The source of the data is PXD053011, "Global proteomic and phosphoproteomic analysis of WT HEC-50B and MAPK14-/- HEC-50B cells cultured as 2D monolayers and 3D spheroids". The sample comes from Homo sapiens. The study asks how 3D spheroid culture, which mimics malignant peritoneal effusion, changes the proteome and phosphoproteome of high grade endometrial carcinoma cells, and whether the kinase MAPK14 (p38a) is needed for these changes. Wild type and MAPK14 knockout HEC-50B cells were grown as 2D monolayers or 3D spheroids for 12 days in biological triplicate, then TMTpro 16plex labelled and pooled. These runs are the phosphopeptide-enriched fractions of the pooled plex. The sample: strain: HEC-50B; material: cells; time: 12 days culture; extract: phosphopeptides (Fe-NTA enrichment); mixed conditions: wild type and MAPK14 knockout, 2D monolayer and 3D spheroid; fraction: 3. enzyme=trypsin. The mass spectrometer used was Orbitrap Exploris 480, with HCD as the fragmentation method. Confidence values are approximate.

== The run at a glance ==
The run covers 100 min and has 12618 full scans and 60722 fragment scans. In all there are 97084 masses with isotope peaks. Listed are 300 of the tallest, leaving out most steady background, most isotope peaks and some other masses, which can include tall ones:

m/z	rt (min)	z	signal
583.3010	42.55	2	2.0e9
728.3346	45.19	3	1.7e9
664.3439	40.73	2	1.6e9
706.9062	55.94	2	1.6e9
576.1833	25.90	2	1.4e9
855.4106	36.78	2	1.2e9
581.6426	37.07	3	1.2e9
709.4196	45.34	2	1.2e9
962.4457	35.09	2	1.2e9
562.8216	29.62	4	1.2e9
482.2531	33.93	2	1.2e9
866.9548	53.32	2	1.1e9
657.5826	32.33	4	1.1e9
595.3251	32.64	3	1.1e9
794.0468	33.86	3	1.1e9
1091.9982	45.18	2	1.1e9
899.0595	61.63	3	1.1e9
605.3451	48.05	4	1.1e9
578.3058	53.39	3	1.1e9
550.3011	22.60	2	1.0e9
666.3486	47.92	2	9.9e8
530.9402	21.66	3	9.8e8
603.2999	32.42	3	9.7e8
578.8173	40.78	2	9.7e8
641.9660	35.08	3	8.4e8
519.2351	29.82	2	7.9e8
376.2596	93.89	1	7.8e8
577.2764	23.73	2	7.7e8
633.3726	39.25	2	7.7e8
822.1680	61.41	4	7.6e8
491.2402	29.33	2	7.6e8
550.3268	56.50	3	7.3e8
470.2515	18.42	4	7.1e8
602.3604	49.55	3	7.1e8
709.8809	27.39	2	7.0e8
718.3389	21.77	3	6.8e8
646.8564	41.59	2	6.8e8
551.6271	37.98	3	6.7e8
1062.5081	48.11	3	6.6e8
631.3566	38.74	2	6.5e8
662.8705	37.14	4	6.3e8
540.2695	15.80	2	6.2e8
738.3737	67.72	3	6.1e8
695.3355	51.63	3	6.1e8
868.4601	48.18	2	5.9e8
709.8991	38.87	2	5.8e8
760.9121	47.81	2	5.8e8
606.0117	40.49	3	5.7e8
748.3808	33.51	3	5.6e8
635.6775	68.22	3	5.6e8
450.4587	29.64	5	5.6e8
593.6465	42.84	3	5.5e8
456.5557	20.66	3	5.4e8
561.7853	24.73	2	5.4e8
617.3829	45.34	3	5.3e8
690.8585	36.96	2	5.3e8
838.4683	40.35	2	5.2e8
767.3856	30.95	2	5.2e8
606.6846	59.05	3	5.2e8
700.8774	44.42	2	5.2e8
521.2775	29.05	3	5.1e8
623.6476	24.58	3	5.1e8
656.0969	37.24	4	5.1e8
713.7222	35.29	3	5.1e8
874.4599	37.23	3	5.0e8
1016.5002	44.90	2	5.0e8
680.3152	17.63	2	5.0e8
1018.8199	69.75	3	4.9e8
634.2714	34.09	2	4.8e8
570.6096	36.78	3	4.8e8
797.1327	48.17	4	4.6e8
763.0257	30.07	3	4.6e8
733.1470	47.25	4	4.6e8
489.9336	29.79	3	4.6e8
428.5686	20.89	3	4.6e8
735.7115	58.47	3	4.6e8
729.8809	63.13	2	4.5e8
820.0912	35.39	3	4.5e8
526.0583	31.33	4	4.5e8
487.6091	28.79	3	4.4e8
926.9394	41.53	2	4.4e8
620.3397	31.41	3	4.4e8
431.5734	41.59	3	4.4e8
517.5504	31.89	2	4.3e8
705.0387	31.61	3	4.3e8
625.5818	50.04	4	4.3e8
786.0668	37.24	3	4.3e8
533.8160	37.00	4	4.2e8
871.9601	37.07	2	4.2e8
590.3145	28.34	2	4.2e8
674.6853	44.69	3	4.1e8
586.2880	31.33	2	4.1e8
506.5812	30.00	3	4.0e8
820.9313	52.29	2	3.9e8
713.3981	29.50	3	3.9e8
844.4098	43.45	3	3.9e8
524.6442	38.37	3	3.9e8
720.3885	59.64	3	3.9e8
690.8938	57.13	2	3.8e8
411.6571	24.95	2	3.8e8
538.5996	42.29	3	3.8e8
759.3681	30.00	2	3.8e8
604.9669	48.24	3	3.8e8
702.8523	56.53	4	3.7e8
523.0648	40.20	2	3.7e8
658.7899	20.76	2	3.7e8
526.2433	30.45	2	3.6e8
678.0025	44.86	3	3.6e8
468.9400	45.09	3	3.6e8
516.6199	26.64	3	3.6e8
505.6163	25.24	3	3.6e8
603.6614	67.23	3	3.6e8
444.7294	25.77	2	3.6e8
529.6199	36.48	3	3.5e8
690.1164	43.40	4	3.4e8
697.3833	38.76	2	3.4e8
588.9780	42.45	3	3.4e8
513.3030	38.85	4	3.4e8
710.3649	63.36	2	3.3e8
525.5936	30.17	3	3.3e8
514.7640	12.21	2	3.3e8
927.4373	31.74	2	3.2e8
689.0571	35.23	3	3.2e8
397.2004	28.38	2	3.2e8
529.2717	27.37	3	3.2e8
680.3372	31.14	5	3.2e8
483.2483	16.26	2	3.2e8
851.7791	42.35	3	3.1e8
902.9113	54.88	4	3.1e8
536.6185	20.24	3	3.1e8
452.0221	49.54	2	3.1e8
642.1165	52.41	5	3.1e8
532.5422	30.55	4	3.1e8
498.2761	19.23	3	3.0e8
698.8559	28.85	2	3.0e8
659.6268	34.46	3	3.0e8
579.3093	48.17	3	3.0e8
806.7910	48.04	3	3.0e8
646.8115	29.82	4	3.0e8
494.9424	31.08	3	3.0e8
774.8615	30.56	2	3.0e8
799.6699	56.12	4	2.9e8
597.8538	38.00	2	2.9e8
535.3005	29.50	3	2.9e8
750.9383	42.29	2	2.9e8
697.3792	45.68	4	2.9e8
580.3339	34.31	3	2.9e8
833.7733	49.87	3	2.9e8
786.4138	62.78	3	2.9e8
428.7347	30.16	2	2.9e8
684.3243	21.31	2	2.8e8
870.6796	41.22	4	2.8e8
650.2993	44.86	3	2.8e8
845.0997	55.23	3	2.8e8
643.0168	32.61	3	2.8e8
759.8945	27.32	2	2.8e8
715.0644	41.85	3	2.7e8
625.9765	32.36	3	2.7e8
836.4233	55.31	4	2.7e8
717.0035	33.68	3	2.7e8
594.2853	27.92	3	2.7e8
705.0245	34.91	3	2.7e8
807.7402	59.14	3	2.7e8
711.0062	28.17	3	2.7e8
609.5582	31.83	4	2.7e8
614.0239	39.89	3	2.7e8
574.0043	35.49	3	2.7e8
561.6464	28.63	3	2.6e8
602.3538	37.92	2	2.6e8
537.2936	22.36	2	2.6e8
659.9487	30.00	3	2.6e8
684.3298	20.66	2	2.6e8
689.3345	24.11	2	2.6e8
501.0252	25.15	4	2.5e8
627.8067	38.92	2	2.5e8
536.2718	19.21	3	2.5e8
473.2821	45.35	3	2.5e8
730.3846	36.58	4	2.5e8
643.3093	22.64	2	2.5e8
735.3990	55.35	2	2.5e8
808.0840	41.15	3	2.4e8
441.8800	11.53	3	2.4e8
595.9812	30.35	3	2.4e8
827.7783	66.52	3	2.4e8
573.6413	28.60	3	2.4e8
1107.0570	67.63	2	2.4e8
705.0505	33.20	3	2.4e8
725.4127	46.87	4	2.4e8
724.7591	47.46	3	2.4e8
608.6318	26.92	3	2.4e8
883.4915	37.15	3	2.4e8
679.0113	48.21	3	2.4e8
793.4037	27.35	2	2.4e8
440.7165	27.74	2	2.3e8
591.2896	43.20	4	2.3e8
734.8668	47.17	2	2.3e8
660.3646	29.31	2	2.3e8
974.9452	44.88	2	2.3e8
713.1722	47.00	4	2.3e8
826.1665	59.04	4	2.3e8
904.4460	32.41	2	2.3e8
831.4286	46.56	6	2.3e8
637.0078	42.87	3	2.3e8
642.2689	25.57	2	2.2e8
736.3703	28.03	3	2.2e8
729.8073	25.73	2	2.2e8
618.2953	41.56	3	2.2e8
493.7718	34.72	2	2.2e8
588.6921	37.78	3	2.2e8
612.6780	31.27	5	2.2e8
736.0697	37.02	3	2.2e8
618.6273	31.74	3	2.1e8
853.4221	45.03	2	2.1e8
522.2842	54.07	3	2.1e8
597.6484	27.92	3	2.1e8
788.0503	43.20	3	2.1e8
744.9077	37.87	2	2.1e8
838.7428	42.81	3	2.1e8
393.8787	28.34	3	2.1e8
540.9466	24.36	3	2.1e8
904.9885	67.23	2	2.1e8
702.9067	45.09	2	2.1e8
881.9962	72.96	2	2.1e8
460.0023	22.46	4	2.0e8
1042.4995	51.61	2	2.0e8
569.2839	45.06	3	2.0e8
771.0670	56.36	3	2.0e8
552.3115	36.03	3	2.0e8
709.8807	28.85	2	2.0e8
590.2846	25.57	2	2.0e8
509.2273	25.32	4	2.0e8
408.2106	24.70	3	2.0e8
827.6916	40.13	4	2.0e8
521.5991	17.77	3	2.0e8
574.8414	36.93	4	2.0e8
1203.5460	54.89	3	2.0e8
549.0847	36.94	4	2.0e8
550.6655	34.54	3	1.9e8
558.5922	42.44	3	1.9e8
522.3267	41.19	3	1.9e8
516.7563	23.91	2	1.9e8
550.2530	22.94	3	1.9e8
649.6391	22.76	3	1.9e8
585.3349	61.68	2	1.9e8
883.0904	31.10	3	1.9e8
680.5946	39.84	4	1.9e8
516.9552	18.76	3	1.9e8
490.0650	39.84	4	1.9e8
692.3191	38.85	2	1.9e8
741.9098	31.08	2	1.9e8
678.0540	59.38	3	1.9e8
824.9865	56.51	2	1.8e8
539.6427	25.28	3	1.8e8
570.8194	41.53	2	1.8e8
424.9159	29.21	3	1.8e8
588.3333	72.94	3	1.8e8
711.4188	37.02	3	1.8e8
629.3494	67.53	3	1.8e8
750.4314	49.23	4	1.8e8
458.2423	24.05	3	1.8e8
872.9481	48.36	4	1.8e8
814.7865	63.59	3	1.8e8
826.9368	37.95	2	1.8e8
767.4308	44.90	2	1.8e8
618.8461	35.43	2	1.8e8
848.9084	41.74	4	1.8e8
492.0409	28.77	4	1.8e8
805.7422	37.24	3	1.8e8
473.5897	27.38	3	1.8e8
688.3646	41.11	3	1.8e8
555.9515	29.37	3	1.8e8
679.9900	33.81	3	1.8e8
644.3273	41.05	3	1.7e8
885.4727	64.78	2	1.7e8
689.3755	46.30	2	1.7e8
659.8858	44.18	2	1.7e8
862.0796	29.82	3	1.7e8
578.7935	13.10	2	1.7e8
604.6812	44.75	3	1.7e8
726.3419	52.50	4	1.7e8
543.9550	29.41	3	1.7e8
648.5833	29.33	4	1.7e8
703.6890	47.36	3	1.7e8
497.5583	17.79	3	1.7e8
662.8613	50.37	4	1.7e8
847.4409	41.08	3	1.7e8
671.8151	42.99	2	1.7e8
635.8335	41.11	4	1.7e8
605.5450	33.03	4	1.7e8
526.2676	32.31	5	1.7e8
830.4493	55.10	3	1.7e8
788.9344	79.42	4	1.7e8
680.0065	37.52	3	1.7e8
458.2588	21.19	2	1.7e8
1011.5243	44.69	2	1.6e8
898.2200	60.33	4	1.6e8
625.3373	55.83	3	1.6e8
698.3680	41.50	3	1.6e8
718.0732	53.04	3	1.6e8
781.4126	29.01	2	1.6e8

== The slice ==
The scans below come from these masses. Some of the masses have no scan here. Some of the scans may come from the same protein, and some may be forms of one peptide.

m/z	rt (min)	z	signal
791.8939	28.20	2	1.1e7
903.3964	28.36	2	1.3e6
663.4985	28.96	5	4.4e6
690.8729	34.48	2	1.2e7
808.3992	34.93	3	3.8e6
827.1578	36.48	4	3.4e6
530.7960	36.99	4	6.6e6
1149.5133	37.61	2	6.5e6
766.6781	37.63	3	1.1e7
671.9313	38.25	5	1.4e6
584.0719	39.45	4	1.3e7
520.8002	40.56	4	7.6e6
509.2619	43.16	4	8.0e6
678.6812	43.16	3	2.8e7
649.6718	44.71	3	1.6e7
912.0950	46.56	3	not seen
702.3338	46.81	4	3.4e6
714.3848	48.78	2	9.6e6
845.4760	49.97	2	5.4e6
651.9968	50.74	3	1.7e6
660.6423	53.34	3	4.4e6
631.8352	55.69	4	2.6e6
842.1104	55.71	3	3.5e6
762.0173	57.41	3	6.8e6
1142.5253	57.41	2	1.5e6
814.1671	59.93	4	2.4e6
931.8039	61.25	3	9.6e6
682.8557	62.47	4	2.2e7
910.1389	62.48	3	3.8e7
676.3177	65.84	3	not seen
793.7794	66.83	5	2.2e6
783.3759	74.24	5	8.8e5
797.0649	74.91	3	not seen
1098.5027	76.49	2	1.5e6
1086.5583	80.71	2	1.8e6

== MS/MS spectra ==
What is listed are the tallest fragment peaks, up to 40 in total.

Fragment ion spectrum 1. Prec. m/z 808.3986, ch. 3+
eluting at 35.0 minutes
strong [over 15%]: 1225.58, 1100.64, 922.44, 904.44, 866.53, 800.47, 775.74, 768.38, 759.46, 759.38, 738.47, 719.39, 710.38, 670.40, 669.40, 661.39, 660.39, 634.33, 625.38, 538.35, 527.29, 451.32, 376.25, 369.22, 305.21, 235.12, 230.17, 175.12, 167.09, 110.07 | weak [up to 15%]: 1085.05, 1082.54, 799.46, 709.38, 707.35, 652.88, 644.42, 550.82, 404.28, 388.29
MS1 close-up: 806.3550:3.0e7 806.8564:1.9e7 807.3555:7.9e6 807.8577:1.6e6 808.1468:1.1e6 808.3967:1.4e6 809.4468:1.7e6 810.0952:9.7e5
First choice: (tmtpro)-VDDGSGSPHS(ph)PHQLSSK(tmtpro), probability 0.90; alternatively (tmtpro)-VDDGSGS(ph)PHSPHQLSSK(tmtpro), probability 0.05
These differ only in where the modification sits.
Explained peaks for the first candidate:
110.07	imm H
305.21	tag ion
404.28	b1
451.32	y1
538.35	y2
550.82	y7++
625.38	y3
634.33	b3
738.47	y4
775.74	prec-H3PO4+++
866.53	y5
904.44	b7-H2O
922.44	b7
1100.64	y7
1225.58	b10-H3PO4

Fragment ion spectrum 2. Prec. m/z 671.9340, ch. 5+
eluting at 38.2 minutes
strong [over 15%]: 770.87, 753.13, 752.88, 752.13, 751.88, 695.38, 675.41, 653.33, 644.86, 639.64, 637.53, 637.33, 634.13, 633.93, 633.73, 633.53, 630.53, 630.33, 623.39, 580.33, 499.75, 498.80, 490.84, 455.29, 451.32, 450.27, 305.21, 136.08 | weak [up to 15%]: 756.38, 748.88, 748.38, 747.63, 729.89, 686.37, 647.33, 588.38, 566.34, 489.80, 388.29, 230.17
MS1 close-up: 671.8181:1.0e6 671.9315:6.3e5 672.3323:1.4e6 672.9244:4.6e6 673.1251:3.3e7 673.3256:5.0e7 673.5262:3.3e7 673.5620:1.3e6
First choice: (tmtpro)-GK(tmtpro)DSYETSQLDDQSAET(ph)HSHK(tmtpro), probability 0.30; alternatively (tmtpro)-GK(tmtpro)DSYETS(ph)QLDDQSAETHSHK(tmtpro), probability 0.25; alternatively (tmtpro)-GK(tmtpro)DSYETSQLDDQS(ph)AETHSHK(tmtpro), probability 0.25; alternatively (tmtpro)-GK(tmtpro)DSYET(ph)SQLDDQSAETHSHK(tmtpro), probability 0.10
These differ only in where the modification sits.
Explained peaks for the first candidate:
136.08	imm Y
305.21	tag ion
451.32	y1
455.29	b3++
489.80	b4-H2O++
498.80	b4++
580.33	b5++
588.38	y2
644.86	b6++
675.41	y3
686.37	b7-H2O++
695.38	b7++
729.89	b8-H2O++
770.87	y11-H3PO4++

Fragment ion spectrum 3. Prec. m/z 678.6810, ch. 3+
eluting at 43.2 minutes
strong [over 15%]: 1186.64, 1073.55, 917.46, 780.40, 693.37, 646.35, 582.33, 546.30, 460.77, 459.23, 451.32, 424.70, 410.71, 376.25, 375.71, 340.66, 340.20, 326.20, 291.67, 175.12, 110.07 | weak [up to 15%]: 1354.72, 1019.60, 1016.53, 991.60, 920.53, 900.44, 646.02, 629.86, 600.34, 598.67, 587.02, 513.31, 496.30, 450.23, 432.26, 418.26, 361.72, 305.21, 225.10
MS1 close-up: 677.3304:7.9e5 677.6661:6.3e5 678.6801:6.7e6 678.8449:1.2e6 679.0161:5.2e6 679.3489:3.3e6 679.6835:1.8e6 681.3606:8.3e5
First choice: (tmtpro)-AHS(ph)PALGVHSFSGVQR, probability 0.99
Explained peaks:
110.07	imm H
175.12	y1
225.10	int. HS
291.67	b3-H3PO4++
305.21	tag ion
340.20	b4-H3PO4++
340.66	b3++
375.71	b5-H3PO4++
376.25	b1
424.70	b5++
432.26	b6-H3PO4++
450.23	y8-H2O++
459.23	y8++
460.77	b7-H3PO4++
513.31	b2
546.30	y5
582.33	b3-H3PO4
646.02	prec-H3PO4+++
646.35	prec-H3PO4+++ isotope
693.37	y6
780.40	y7
900.44	y8-NH3
917.46	y8
920.53	b7-H3PO4
1016.53	y9
1019.60	b8-H3PO4
1073.55	y10
1186.64	y11
1354.72	y13

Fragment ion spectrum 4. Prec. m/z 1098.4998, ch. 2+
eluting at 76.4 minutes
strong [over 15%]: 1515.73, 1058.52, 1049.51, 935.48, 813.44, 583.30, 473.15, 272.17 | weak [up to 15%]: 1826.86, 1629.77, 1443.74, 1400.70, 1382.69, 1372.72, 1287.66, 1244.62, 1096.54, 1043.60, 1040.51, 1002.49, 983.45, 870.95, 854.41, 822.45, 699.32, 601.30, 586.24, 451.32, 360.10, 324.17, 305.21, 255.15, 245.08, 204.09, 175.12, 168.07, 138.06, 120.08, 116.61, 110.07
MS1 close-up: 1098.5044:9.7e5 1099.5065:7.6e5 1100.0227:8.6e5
First choice: (ac)-ADEDLIFRLEGVDGGQS(ph)PR, probability 0.99
Explained peaks:
120.08	imm F
175.12	y1
245.08	int. DE
255.15	y2-NH3
272.17	y2
360.10	int. DED
473.15	b4
583.30	y6-H3PO4
586.24	b5
699.32	b6
813.44	y15-H3PO4++
854.41	y9-H3PO4
870.95	y16-H3PO4++
935.48	y17-H3PO4++
983.45	y10-H3PO4
1002.49	b8
1049.51	prec-H3PO4++
1096.54	y11-H3PO4
1244.62	b10
1372.72	a12
1382.69	b12-H2O
1400.70	b12
1515.73	b13
1629.77	b15
1826.86	b17-H3PO4

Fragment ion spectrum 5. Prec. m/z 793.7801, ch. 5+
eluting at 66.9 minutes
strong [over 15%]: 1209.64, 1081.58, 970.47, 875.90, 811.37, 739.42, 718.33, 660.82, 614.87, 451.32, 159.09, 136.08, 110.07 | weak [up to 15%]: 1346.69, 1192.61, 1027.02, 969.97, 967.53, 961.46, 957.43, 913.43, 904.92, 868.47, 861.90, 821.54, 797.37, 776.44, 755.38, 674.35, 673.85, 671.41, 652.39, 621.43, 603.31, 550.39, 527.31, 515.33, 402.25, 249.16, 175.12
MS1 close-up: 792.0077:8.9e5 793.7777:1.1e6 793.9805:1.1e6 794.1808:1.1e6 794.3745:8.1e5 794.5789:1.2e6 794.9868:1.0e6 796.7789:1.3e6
First choice: (tmtpro)-ARPSETGSDDDWEYLLNSDYHQNVESHLLNR, probability 0.99
Explained peaks:
110.07	imm H
136.08	imm Y
159.09	imm W
175.12	y1
402.25	y3
515.33	y4
603.31	b9++
652.39	y5
660.82	b10++
673.85	y11++
674.35	y11++ isotope
718.33	b11++
739.42	y6
755.38	y12++
811.37	b12++
868.47	y7
875.90	b13++
904.92	y15-NH3++
913.43	y15++
957.43	b14++
961.46	y16-NH3++
967.53	y8
969.97	y16++
970.47	y16++ isotope
1081.58	y9
1192.61	y10-NH3
1209.64	y10
1346.69	y11

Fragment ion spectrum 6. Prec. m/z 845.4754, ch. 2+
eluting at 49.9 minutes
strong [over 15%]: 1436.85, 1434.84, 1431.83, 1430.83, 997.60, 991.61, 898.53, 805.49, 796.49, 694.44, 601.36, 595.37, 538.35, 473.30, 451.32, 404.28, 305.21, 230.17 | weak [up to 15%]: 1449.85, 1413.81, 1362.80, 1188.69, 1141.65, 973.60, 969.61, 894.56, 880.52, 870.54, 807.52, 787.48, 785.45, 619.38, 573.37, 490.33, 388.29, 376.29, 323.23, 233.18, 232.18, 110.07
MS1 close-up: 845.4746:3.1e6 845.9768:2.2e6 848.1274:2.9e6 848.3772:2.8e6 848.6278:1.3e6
First choice: (tmtpro)-VS(ph)QPSLVGSK(tmtpro), probability 0.99
Explained peaks:
305.21	tag ion
376.29	a1
404.28	b1
451.32	y1
473.30	b2-H3PO4
538.35	y2
595.37	y3
601.36	b3-H3PO4
694.44	y4
785.45	b5-H3PO4
796.49	prec-H3PO4++
807.52	y5
894.56	y6
898.53	b6-H3PO4
973.60	y7-H2O
991.61	y7
997.60	b7-H3PO4
1141.65	b9-H3PO4
1188.69	y9-H3PO4

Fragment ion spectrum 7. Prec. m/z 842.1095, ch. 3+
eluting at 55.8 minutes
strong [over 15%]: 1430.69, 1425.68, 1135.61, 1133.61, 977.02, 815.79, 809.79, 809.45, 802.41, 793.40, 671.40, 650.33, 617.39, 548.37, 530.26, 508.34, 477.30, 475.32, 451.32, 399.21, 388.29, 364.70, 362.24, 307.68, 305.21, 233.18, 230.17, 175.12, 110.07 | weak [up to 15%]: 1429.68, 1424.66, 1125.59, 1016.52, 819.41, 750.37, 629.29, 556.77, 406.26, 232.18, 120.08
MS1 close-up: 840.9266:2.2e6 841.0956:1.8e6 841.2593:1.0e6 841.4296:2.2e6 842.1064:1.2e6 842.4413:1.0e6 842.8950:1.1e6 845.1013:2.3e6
First choice: (tmtpro)-GLPEAEDS(ph)PC(cam)RAPVLPK(tmtpro), probability 0.90
Explained peaks:
305.21	tag ion
362.24	b1
451.32	y1
475.32	b2
548.37	y2
671.40	y9++
809.45	prec-H3PO4+++
809.79	prec-H3PO4+++ isotope
1016.52	b7

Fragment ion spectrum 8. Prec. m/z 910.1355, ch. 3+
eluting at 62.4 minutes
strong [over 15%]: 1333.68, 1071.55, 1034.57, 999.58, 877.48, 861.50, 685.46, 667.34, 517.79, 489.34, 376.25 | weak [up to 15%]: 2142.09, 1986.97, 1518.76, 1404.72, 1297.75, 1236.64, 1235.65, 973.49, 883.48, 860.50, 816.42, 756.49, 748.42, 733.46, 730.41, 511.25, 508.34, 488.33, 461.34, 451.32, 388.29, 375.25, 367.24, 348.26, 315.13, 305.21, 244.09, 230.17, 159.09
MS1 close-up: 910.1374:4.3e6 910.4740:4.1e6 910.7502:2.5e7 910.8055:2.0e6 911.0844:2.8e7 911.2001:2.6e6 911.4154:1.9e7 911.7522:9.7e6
First choice: (tmtpro)-AIPVAQDLNAPSDWDS(ph)RGK(tmtpro), probability 0.99
Explained peaks:
159.09	imm W
244.09	int. QD
305.21	tag ion
315.13	int. AQD
348.26	a1
367.24	y4-H3PO4++
376.25	b1
451.32	y1
461.34	a2
489.34	b2
508.34	y2
511.25	int. PVAQD
517.79	y6-H3PO4++
667.34	y9-H3PO4++
685.46	b4
733.46	y4-H3PO4
756.49	b5
816.42	y12-H3PO4++
877.48	prec-H3PO4+++
973.49	y15-H3PO4++
999.58	b7
1034.57	y6-H3PO4
1071.55	y17-H3PO4++
1236.64	y8-H3PO4
1297.75	b10
1333.68	y9-H3PO4
1404.72	y10-H3PO4
1518.76	y11-H3PO4
2142.09	y17-H3PO4

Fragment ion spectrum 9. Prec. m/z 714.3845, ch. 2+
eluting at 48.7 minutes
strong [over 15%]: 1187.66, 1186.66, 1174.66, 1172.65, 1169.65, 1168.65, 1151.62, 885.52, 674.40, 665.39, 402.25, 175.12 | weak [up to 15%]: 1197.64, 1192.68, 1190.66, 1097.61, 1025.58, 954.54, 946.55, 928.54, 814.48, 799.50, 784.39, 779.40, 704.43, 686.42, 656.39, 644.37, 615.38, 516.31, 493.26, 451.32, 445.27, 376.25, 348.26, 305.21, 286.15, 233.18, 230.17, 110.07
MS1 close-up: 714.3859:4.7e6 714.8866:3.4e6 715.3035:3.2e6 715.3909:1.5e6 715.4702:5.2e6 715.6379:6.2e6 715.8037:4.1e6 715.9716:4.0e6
First choice: (tmtpro)-AS(ph)AVALEVQR, probability 0.99
Explained peaks:
175.12	y1
286.15	y2-NH3
305.21	tag ion
348.26	a1
376.25	b1
402.25	y3
445.27	b2-H3PO4
516.31	b3-H3PO4
615.38	b4-H3PO4
644.37	y5
665.39	prec-H3PO4++
686.42	b5-H3PO4
784.39	b5
799.50	b6-H3PO4
814.48	y7
885.52	y8
928.54	b7-H3PO4
954.54	y9-H3PO4

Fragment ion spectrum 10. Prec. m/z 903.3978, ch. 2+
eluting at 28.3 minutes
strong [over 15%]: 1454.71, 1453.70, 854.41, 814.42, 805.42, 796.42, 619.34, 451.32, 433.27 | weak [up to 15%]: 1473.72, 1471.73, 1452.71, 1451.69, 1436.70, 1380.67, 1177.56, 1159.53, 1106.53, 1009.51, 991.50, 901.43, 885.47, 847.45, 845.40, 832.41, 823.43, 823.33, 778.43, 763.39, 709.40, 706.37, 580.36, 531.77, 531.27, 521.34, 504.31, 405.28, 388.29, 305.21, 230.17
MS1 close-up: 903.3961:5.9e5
First choice: (tmtpro)-QADSGS(ph)S(ph)EEK(tmtpro), probability 0.98
Explained peaks:
305.21	tag ion
405.28	a1
433.27	b1
451.32	y1
504.31	b2
580.36	y2
619.34	b3
706.37	b4
709.40	y3
763.39	b5
778.43	y4-H3PO4
832.41	b6-H3PO4
854.41	prec-H3PO4++

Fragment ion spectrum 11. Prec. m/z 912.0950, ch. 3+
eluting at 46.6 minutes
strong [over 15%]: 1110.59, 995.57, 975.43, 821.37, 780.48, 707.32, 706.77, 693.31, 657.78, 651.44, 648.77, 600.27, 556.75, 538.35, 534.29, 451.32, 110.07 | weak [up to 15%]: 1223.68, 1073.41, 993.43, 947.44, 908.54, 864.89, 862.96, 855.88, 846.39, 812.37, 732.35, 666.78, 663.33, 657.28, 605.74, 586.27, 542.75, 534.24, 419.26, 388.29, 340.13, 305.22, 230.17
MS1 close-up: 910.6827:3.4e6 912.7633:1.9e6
First choice: (tmtpro)-NDES(ph)NEHSDVIDSQELSK(tmtpro), probability 0.99
Explained peaks:
110.07	imm H
305.22	tag ion
340.13	int. HSD
419.26	b1
451.32	y1
534.29	b2
538.35	y2
556.75	b7-H3PO4++
600.27	b8-H3PO4++
605.74	b7++
651.44	y3
657.78	b9-H3PO4++
663.33	b3
706.77	b9++
707.32	b10-H3PO4++
732.35	b4-H3PO4
780.48	y4
821.37	b12-H3PO4++
846.39	b5-H3PO4
864.89	b13-H3PO4++
908.54	y5
975.43	b6-H3PO4
993.43	b15-H3PO4++
995.57	y6
1073.41	b6
1110.59	y7
1223.68	y8

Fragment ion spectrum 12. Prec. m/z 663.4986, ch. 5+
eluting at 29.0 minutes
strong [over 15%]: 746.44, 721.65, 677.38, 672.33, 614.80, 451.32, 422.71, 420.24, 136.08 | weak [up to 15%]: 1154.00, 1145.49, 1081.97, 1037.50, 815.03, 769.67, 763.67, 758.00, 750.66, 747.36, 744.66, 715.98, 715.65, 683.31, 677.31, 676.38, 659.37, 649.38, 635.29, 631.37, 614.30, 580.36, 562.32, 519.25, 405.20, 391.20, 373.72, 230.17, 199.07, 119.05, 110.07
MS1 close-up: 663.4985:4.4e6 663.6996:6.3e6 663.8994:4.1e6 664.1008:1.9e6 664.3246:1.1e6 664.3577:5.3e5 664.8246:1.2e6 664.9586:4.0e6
First choice: (tmtpro)-DHDHLDNHRESENSGDSGYPS(ph)EK(tmtpro), probability 0.99
Explained peaks:
110.07	imm H
136.08	imm Y
373.72	y4-H3PO4++
405.20	b4++
420.24	b1
422.71	y4++
451.32	y1
519.25	b6++
580.36	y2
635.29	b13+++
649.38	y3-H3PO4
672.33	b3
683.31	b15+++
721.65	b16+++
746.44	y4-H3PO4
747.36	y3
750.66	b17+++
769.67	b18+++
1037.50	b6
1081.97	b16++
1145.49	b18-NH3++
1154.00	b18++

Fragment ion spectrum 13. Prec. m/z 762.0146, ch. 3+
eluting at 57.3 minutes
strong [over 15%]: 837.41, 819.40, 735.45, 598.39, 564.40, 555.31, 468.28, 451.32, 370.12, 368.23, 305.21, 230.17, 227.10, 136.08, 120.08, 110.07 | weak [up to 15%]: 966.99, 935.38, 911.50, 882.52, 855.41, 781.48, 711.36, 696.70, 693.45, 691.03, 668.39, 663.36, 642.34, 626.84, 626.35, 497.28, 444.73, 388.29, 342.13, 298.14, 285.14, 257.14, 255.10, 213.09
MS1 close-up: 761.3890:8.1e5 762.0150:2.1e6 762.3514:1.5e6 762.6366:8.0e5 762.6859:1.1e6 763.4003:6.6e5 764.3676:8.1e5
First choice: (tmtpro)-YSSS(ph)GS(ph)PANSFHFK(tmtpro), probability 0.85; alternatively (tmtpro)-YSS(ph)SGS(ph)PANSFHFK(tmtpro), probability 0.05
These differ only in where the modification sits.
Explained peaks for the first candidate:
110.07	imm H
120.08	imm F
136.08	imm Y
257.14	int. FH-CO
285.14	int. FH
305.21	tag ion
368.23	y3++
451.32	y1
468.28	b1
555.31	b2
598.39	y2
626.35	y8++
642.34	b3
711.36	b4-H3PO4
735.45	y3
882.52	y4
935.38	b6-H3PO4

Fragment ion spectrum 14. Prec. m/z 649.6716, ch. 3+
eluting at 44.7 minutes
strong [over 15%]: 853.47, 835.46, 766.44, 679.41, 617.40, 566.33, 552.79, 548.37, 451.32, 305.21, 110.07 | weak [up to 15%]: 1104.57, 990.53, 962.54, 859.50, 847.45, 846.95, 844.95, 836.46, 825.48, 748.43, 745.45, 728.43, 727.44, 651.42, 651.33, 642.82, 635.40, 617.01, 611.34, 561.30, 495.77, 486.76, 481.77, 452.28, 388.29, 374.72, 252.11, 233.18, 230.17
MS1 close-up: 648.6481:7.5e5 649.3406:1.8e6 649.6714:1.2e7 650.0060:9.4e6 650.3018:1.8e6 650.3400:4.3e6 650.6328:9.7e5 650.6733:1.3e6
First choice: (tmtpro)-FNISSHNQS(ph)PK(tmtpro), probability 0.99
Explained peaks:
110.07	imm H
252.11	int. HN
305.21	tag ion
451.32	y1
452.28	b1
486.76	b6-H2O++
495.77	b6++
548.37	y2
552.79	b7++
566.33	b2
617.01	prec-H3PO4+++
617.40	y3-H3PO4
651.33	b9-H3PO4++
651.42	a3
679.41	b3
745.45	y4-H3PO4
748.43	b4-H2O
766.44	b4
825.48	a5
835.46	b5-H2O
853.47	b5
859.50	y5-H3PO4
962.54	a6
990.53	b6
1104.57	b7

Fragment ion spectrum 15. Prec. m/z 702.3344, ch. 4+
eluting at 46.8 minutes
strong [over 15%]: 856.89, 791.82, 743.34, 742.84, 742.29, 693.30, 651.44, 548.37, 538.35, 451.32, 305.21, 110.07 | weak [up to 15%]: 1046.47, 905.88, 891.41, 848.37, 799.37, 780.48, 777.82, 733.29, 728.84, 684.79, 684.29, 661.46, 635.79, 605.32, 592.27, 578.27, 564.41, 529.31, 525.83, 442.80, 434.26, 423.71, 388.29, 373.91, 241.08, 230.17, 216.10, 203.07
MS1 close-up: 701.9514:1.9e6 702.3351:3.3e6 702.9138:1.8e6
First choice: (tmtpro)-ANDES(ph)NEHSDVIDSQELSK(tmtpro) isolated at M+1, probability 0.98
Explained peaks:
110.07	imm H
203.07	int. SD
216.10	int. SQ
305.21	tag ion
451.32	y1
538.35	y2
592.27	b8-H3PO4++
605.32	b3
635.79	b9-H3PO4++
651.44	y3
693.30	b10-H3PO4++
733.29	b10-H2O++
742.29	b10++
780.48	y4
791.82	b11++
799.37	b12-H3PO4++
848.37	b12++
856.89	b13-H3PO4++
905.88	b13++
1046.47	b7-H3PO4

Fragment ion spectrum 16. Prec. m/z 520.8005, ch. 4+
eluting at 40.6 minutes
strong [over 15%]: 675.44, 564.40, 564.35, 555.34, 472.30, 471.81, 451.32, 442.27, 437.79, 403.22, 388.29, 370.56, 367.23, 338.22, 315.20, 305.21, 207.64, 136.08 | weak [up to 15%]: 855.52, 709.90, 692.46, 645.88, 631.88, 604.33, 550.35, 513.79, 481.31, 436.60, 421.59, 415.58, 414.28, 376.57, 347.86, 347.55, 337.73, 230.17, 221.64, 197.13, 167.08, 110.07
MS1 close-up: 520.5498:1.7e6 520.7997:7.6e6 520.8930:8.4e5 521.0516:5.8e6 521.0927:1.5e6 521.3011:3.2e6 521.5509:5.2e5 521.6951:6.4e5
First choice: (tmtpro)-HK(tmtpro)S(ph)PSYQIK(tmtpro), probability 0.80; alternatively (tmtpro)-HK(tmtpro)SPS(ph)YQIK(tmtpro), probability 0.15
These differ only in where the modification sits.
Explained peaks for the first candidate:
110.07	imm H
136.08	imm Y
221.64	b1++
305.21	tag ion
338.22	y3-NH3++
347.86	b3+++
414.28	a1
437.79	b2++
442.27	b1
451.32	y1
472.30	b3-H3PO4++
564.35	b5-H3PO4++
564.40	y2
604.33	b5-H2O++
645.88	b6-H3PO4++
675.44	y3-NH3
692.46	y3
709.90	b7-H3PO4++
855.52	y4

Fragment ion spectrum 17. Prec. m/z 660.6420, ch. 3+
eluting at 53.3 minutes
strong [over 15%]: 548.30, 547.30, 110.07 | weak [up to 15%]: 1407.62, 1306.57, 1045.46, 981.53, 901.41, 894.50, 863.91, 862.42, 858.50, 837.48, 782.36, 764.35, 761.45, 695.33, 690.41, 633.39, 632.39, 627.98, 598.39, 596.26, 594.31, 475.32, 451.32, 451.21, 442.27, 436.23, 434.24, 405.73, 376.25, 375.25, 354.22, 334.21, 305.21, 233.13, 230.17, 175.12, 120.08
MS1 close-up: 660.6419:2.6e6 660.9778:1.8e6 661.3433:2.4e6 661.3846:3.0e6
First choice: (tmtpro)-GLTGGFGSHS(ph)VC(cam)GGFR, probability 0.98
Explained peaks:
110.07	imm H
120.08	imm F
175.12	y1
305.21	tag ion
436.23	y4
451.21	y8-H3PO4++
475.32	b2
594.31	b10-H3PO4++
596.26	y5
627.98	prec-H3PO4+++
633.39	b4
690.41	b5
695.33	y6
764.35	y7-H3PO4
837.48	b6
894.50	b7
901.41	y8-H3PO4
981.53	b8
1045.46	y10-H3PO4
1306.57	y13-H3PO4
1407.62	y14-H3PO4

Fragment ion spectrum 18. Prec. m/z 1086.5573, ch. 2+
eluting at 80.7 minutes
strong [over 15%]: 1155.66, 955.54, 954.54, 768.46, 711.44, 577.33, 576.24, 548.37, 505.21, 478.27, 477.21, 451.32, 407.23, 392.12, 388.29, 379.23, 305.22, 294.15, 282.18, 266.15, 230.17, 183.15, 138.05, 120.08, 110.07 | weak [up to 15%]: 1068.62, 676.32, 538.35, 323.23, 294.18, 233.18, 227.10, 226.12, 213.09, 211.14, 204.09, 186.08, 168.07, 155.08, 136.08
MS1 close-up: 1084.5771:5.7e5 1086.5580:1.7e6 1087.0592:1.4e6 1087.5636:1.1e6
First choice: (ac)-AT(ph)PLAVNSAASLWGPYK(tmtpro), probability 0.99
Explained peaks:
136.08	imm Y
155.08	int. GP
183.15	int. PL-CO
211.14	int. PL
282.18	int. PLA
294.15	b3-H3PO4
305.22	tag ion
392.12	b3
407.23	b4-H3PO4
451.32	y1
477.21	a4
478.27	b5-H3PO4
505.21	b4
576.24	b5
577.33	b6-H3PO4
711.44	y3
768.46	y4
954.54	y5
955.54	y5 isotope

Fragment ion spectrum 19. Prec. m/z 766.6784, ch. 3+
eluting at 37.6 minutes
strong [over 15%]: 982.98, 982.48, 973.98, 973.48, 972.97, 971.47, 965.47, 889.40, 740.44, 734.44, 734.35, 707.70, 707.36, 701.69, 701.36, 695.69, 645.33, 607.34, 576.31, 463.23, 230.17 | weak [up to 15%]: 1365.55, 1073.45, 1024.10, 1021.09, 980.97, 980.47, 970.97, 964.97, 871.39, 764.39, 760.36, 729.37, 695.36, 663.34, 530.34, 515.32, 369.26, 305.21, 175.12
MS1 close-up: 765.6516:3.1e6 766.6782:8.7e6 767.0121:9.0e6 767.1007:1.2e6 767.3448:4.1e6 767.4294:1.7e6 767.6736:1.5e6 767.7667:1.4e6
First choice: (tmtpro)-K(tmtpro)YES(ph)DEDS(ph)LGSSGR, probability 0.99
Explained peaks:
175.12	y1
305.21	tag ion
369.26	b1++
463.23	y5
515.32	b3++
576.31	y6
607.34	b5-H3PO4++
645.33	y7-H3PO4
729.37	b7-H3PO4++
760.36	y8-H3PO4
889.40	y9-H3PO4

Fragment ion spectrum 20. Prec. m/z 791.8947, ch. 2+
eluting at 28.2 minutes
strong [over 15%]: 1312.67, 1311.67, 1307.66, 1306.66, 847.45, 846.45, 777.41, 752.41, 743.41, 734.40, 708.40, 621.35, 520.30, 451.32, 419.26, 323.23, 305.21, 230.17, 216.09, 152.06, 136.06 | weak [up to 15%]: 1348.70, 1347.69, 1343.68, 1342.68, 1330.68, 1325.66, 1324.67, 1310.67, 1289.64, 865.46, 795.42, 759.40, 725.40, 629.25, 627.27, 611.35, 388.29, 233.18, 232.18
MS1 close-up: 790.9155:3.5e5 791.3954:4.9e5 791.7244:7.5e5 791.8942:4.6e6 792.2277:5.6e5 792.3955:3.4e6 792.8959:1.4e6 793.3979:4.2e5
First choice: (tmtpro)-NTTSS(ph)PC(cam)K(tmtpro), probability 0.80; alternatively (tmtpro)-NTTS(ph)SPC(cam)K(tmtpro), probability 0.20
These differ only in where the modification sits.
Explained peaks for the first candidate:
305.21	tag ion
419.26	b1
451.32	y1
520.30	b2
611.35	y2
621.35	b3
708.40	y3
777.41	b5-H3PO4

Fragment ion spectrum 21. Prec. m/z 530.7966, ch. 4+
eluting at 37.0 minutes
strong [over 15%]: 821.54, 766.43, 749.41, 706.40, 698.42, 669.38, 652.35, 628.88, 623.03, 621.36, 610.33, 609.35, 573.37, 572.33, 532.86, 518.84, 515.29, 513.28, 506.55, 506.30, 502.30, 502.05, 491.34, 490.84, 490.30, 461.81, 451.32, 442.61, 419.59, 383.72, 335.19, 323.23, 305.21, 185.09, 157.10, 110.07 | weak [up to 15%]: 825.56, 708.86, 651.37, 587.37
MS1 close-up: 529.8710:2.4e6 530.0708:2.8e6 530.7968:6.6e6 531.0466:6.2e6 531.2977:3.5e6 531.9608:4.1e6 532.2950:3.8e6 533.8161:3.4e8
First choice: not identified

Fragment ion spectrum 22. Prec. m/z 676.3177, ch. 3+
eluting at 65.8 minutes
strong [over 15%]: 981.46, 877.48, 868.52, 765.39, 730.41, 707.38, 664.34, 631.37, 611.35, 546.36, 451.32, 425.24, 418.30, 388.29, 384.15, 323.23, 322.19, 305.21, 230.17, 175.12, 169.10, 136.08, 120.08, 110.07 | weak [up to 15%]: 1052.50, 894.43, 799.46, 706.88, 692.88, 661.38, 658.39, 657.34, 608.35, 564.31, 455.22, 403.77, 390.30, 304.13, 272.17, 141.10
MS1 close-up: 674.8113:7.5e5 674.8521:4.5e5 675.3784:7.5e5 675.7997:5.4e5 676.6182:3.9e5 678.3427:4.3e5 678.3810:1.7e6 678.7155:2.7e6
First choice: (tmtpro)-LQDS(ph)FASETNLDFR, probability 0.99
Explained peaks:
120.08	imm F
175.12	y1
305.21	tag ion
322.19	y2
390.30	a1
418.30	b1
546.36	b2
661.38	b3
664.34	y5
730.41	b4-H3PO4
765.39	y6
877.48	b5-H3PO4
894.43	y7
981.46	y8
1052.50	y9

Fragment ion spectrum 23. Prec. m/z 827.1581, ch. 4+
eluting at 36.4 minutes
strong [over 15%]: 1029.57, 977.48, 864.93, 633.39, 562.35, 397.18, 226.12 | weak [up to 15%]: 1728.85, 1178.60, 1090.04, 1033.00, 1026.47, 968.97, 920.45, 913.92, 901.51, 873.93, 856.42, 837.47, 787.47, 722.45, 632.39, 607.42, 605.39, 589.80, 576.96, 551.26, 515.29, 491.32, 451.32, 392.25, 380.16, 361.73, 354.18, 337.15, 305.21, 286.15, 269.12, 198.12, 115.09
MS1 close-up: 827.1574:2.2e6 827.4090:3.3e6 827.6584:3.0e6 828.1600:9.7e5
First choice: (tmtpro)-SVAAPGNQPQPQPQQQS(ph)PEDDDRK(tmtpro), probability 0.99
Explained peaks:
198.12	int. QP-CO
226.12	int. QP
269.12	int. PGN
305.21	tag ion
354.18	int. QPQ
361.73	y3++
392.25	b1
397.18	int. PGNQ
451.32	y1
491.32	b2
562.35	b3
589.80	y7++
605.39	a4
607.42	y2
633.39	b4
722.45	y3
787.47	b6
837.47	y4
864.93	y12-H3PO4++
901.51	b7
913.92	y12++
977.48	y14-H3PO4++
1026.47	y14++
1029.57	b8
1090.04	y16-H3PO4++
1178.60	y7
1728.85	y12-H3PO4

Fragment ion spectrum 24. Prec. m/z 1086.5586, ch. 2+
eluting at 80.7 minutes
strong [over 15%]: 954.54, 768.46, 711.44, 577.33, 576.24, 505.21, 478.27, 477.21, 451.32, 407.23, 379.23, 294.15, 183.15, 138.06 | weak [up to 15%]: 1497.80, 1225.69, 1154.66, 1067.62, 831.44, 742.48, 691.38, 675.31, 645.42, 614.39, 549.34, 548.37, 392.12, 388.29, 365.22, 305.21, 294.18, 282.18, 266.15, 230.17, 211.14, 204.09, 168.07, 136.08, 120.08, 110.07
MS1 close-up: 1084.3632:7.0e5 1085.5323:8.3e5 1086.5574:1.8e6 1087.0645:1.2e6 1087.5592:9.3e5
The same precursor as scan 18 and at about the same time. The peaks in common include scan 18's b3, b4, b5, y1, y3, y4 and y5.
First choice: (ac)-AT(ph)PLAVNSAASLWGPYK(tmtpro), probability 0.99
Explained peaks:
136.08	imm Y
183.15	int. PL-CO
211.14	int. PL
282.18	int. PLA
294.15	b3-H3PO4
305.21	tag ion
392.12	b3
407.23	b4-H3PO4
451.32	y1
477.21	a4
478.27	b5-H3PO4
505.21	b4
576.24	b5
577.33	b6-H3PO4
614.39	y2
675.31	b6
691.38	b7-H3PO4
711.44	y3
768.46	y4
954.54	y5
1067.62	y6
1154.66	y7
1225.69	y8
1497.80	y11

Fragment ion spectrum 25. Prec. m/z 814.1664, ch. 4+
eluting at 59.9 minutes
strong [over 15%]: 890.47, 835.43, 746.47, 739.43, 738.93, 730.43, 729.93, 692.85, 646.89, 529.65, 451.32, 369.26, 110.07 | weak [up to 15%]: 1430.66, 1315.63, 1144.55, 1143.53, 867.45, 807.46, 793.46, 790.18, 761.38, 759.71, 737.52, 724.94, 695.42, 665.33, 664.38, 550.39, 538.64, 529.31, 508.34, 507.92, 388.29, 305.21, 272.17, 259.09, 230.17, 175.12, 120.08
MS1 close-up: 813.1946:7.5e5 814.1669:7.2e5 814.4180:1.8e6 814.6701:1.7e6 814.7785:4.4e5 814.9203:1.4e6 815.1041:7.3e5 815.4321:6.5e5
First choice: (tmtpro)-K(tmtpro)PELSEPSHLNGPS(ph)SDPEAAFLSR, probability 0.45; alternatively (tmtpro)-K(tmtpro)PELSEPSHLNGPSS(ph)DPEAAFLSR, probability 0.40
These differ only in where the modification sits.
Explained peaks for the first candidate:
110.07	imm H
120.08	imm F
175.12	y1
305.21	tag ion
369.26	b1++
538.64	b9+++
646.89	b6++
664.38	y6
695.42	b7++
729.93	b8-H2O++
730.43	b8-H2O++ isotope
737.52	b1
738.93	b8++
739.43	b8++ isotope
807.46	b9++
890.47	y8
1315.63	y13-H3PO4

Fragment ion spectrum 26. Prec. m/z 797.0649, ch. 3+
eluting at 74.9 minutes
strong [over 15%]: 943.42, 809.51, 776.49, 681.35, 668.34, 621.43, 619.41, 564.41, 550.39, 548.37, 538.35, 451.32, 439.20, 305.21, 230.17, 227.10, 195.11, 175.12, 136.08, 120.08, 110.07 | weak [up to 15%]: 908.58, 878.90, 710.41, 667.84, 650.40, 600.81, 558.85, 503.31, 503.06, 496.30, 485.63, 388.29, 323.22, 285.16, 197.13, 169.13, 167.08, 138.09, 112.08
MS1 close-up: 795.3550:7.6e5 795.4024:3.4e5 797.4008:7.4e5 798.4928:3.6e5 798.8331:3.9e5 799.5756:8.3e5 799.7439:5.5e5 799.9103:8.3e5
First choice: (tmtpro)-NFDFEGS(ph)LS(ph)PVIAPK(tmtpro), probability 0.90
Explained peaks:
120.08	imm F
305.21	tag ion
451.32	y1
548.37	y2
619.41	y3
681.35	b3

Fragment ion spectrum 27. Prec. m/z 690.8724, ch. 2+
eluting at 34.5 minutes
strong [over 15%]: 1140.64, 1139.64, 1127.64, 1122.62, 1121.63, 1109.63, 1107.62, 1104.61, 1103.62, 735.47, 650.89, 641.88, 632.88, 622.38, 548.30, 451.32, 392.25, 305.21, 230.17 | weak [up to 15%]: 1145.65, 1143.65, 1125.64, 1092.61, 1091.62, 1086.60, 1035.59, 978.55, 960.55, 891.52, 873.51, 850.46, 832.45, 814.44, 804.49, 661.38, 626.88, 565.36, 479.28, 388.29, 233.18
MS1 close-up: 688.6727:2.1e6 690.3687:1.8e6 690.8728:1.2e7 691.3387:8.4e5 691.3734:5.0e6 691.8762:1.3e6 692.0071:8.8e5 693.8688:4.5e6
First choice: (tmtpro)-SSS(ph)LGNK(tmtpro), probability 0.98
Explained peaks:
305.21	tag ion
392.25	b1
451.32	y1
479.28	b2
548.30	b3-H3PO4
565.36	y2
622.38	y3
641.88	prec-H3PO4++
661.38	b4-H3PO4
735.47	y4
804.49	y5-H3PO4
832.45	b6-H3PO4
891.52	y6-H3PO4

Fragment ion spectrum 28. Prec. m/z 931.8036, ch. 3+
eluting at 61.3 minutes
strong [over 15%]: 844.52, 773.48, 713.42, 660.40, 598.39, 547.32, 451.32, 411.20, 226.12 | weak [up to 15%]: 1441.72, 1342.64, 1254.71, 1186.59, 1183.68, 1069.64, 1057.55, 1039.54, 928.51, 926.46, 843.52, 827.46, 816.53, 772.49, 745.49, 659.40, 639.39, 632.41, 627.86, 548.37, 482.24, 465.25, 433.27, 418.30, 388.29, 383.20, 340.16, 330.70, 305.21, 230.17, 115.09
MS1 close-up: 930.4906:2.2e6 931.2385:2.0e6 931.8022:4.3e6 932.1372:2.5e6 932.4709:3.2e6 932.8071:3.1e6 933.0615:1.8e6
First choice: (tmtpro)-QNLLAPQNAVS(ph)SEETNDFK(tmtpro), probability 0.50; alternatively (tmtpro)-QNLLAPQNAVSS(ph)EETNDFK(tmtpro), probability 0.50
These differ only in where the modification sits.
Explained peaks for the first candidate:
226.12	int. PQ
305.21	tag ion
340.16	int. PQN
411.20	int. APQN
433.27	b1
451.32	y1
547.32	b2
598.39	y2
632.41	a3
660.40	b3
713.42	y3
745.49	a4
773.48	b4
816.53	a5
827.46	y4
844.52	b5
926.46	y14-H3PO4++
928.51	y5
1039.54	y6-H2O
1057.55	y6
1069.64	b7
1183.68	b8
1186.59	y7
1254.71	b9
1342.64	y9-H3PO4
1441.72	y10-H3PO4

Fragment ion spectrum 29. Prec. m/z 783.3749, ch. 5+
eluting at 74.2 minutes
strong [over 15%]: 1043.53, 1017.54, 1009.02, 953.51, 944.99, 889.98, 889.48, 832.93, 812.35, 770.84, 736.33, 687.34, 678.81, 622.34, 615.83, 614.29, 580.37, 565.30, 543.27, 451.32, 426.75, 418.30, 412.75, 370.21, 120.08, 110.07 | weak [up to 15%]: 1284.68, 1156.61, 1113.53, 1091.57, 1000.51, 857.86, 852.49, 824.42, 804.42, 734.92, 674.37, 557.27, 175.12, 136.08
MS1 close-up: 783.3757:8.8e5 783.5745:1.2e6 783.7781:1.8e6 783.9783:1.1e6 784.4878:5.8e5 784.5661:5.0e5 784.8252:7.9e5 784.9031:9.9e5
First choice: (tmtpro)-LHDS(ph)LYNEDC(cam)TFQQLGTYIHSIRDPVHNR, probability 0.85; alternatively (tmtpro)-LHDSLY(ph)NEDC(cam)TFQQLGTYIHSIRDPVHNR, probability 0.10
These differ only in where the modification sits.
Explained peaks for the first candidate:
110.07	imm H
120.08	imm F
136.08	imm Y
175.12	y1
370.21	b4-H3PO4++
418.30	b1
426.75	b5-H3PO4++
557.27	b6++
565.30	b7-H3PO4++
614.29	b7++
615.83	y10++
622.34	y5
678.81	b8++
687.34	b9-H3PO4++
736.33	b9++
804.42	y13++
824.42	y14-NH3++
832.93	y14++
852.49	b5-H3PO4
857.86	b11-H2O++
889.48	y15++
889.98	y15++ isotope
944.99	y16-NH3++
953.51	y16++
1009.02	y17-NH3++
1017.54	y17++
1113.53	b6

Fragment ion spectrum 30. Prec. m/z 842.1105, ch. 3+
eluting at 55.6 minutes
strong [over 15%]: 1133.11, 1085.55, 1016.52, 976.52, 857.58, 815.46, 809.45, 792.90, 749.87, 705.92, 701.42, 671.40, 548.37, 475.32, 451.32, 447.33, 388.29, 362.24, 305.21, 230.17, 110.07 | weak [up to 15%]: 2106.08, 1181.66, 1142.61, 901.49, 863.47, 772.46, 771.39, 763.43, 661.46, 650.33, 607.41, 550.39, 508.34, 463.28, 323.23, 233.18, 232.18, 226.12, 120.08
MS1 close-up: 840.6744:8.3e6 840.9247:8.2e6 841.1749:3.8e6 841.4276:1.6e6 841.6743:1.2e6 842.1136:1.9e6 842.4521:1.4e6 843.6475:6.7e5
The same precursor as scan 7 and at about the same time. The peaks in common include scan 7's b1, b2, b7, y1, y2 and y9++.
First choice: (tmtpro)-GLPEAEDS(ph)PC(cam)RAPVLPK(tmtpro), probability 0.99
Explained peaks:
305.21	tag ion
362.24	b1
447.33	a2
451.32	y1
475.32	b2
548.37	y2
661.46	y3
671.40	y9++
701.42	b4
705.92	y10-H3PO4++
749.87	b11-H3PO4++
763.43	y11-H3PO4++
772.46	b5
809.45	prec-H3PO4+++
857.58	y5
863.47	y13-H3PO4++
901.49	b6
976.52	y15-H3PO4++
1016.52	b7
1085.55	b8-H3PO4

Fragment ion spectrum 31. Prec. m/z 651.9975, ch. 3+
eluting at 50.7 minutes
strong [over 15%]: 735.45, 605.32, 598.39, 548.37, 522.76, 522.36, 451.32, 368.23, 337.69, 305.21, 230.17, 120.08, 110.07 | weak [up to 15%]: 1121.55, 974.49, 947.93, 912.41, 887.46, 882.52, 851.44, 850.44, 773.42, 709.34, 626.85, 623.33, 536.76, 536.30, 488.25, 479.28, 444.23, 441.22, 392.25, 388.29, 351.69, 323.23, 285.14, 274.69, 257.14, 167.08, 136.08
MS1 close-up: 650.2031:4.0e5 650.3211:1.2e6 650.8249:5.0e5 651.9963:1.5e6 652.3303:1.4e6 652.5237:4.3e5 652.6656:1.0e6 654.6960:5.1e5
Against scan 13, the neutral mass is about 330.05 Da lighter. The peaks in common include that scan's y1, y2, y3, y3++ and y4.
First choice: (tmtpro)-SSGS(ph)PANSFHFK(tmtpro), probability 0.98
Explained peaks:
110.07	imm H
120.08	imm F
257.14	int. FH-CO
285.14	int. FH
305.21	tag ion
368.23	y3++
392.25	b1
451.32	y1
479.28	b2
536.30	b3
598.39	y2
605.32	b4-H3PO4
735.45	y3
773.42	b6-H3PO4
882.52	y4
887.46	b7-H3PO4
974.49	b8-H3PO4
1121.55	b9-H3PO4

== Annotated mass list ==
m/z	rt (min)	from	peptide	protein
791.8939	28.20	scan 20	(tmtpro)-NTTSS(ph)PC(cam)K(tmtpro) (site uncertain)	RAI1
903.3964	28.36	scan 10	(tmtpro)-QADSGS(ph)S(ph)EEK(tmtpro)	SPP1
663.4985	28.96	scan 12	(tmtpro)-DHDHLDNHRESENSGDSGYPS(ph)EK(tmtpro)	EEF2K
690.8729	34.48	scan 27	(tmtpro)-SSS(ph)LGNK(tmtpro)	WNK1 (or a close relative)
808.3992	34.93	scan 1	(tmtpro)-VDDGSGSPHS(ph)PHQLSSK(tmtpro) (site uncertain)	WNK1
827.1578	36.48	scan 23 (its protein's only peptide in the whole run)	(tmtpro)-SVAAPGNQPQPQPQQQS(ph)PEDDDRK(tmtpro)	BATF3 (rests on one peptide)
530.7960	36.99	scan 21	unknown	-
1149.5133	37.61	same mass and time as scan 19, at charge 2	(tmtpro)-K(tmtpro)YES(ph)DEDS(ph)LGSSGR	EEF2K
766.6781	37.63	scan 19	(tmtpro)-K(tmtpro)YES(ph)DEDS(ph)LGSSGR	EEF2K
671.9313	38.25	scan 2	(tmtpro)-GK(tmtpro)DSYETSQLDDQSAET(ph)HSHK(tmtpro) (site uncertain)	SPP1
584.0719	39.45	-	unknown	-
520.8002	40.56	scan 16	(tmtpro)-HK(tmtpro)S(ph)PSYQIK(tmtpro) (site uncertain)	ANAPC1
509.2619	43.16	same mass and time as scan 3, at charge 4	(tmtpro)-AHS(ph)PALGVHSFSGVQR	ANAPC1
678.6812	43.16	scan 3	(tmtpro)-AHS(ph)PALGVHSFSGVQR	ANAPC1
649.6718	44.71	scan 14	(tmtpro)-FNISSHNQS(ph)PK(tmtpro)	ANAPC1
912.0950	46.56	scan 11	(tmtpro)-NDES(ph)NEHSDVIDSQELSK(tmtpro)	SPP1
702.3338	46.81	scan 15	(tmtpro)-ANDES(ph)NEHSDVIDSQELSK(tmtpro) isolated at M+1	SPP1
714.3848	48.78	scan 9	(tmtpro)-AS(ph)AVALEVQR	EEF2K
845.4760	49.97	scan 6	(tmtpro)-VS(ph)QPSLVGSK(tmtpro)	WNK1
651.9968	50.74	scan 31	(tmtpro)-SSGS(ph)PANSFHFK(tmtpro)	EEF2K
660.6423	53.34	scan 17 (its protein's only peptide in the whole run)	(tmtpro)-GLTGGFGSHS(ph)VC(cam)GGFR	KRT83 (or a close relative), a contaminant (rests on one peptide)
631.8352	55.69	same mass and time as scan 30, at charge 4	(tmtpro)-GLPEAEDS(ph)PC(cam)RAPVLPK(tmtpro)	RAI1
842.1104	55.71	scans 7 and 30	(tmtpro)-GLPEAEDS(ph)PC(cam)RAPVLPK(tmtpro)	RAI1
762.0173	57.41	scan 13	(tmtpro)-YSSS(ph)GS(ph)PANSFHFK(tmtpro) (site uncertain)	EEF2K
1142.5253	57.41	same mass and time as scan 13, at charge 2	(tmtpro)-YSSS(ph)GS(ph)PANSFHFK(tmtpro) (site uncertain)	EEF2K
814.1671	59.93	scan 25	(tmtpro)-K(tmtpro)PELSEPSHLNGPS(ph)SDPEAAFLSR (site uncertain)	WNK1
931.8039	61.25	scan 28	(tmtpro)-QNLLAPQNAVS(ph)SEETNDFK(tmtpro) (site uncertain)	SPP1
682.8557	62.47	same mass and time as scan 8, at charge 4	(tmtpro)-AIPVAQDLNAPSDWDS(ph)RGK(tmtpro)	SPP1
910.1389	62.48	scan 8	(tmtpro)-AIPVAQDLNAPSDWDS(ph)RGK(tmtpro)	SPP1
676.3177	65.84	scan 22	(tmtpro)-LQDS(ph)FASETNLDFR	NUP205
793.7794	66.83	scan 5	(tmtpro)-ARPSETGSDDDWEYLLNSDYHQNVESHLLNR	ANAPC1
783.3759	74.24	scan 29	(tmtpro)-LHDS(ph)LYNEDC(cam)TFQQLGTYIHSIRDPVHNR (site uncertain)	ANAPC1
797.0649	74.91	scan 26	(tmtpro)-NFDFEGS(ph)LS(ph)PVIAPK(tmtpro)	ANAPC1
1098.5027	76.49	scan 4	(ac)-ADEDLIFRLEGVDGGQS(ph)PR	EEF2K
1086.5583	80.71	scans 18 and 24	(ac)-AT(ph)PLAVNSAASLWGPYK(tmtpro)	NUP205

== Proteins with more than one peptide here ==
- Scans 1, 6, 25 and 27: 4 peptides of Serine/threonine-protein kinase WNK1 (WNK1, Q9H4A3). These scans cover residues 166-175, 1998-2021, 2023-2039 and 2138-2144 of its 2382 residues. 1 of the peptides could also come from a close relative.
- Scans 2, 8, 10, 11, 15 and 28: 6 peptides of Osteopontin (SPP1, P10451). These scans cover residues 21-30, 52-70, 204-241 and 250-268 of its 314 residues.
- Scans 3, 5, 14, 16, 26 and 29: 6 peptides of Anaphase-promoting complex subunit 1 (ANAPC1, Q9H1A4). These scans cover residues 353-379, 566-594, 680-694, 696-726 and 1345-1353 of its 1944 residues.
- Scans 4, 9, 12, 13, 19 and 31: 6 peptides of Eukaryotic elongation factor 2 kinase (EEF2K, O00418). These scans cover residues 2-20, 69-82, 425-447, 467-480 and 499-508 of its 725 residues.
- Scans 7, 20 and 30: 2 peptides of Retinoic acid-induced protein 1 (RAI1, Q7Z5J4). These scans cover residues 1006-1022 and 1547-1554 of its 1906 residues.
- Scans 18, 22 and 24: 2 peptides of Nuclear pore complex protein Nup205 (NUP205, Q92621). These scans cover residues 2-18 and 1936-1949 of its 2012 residues.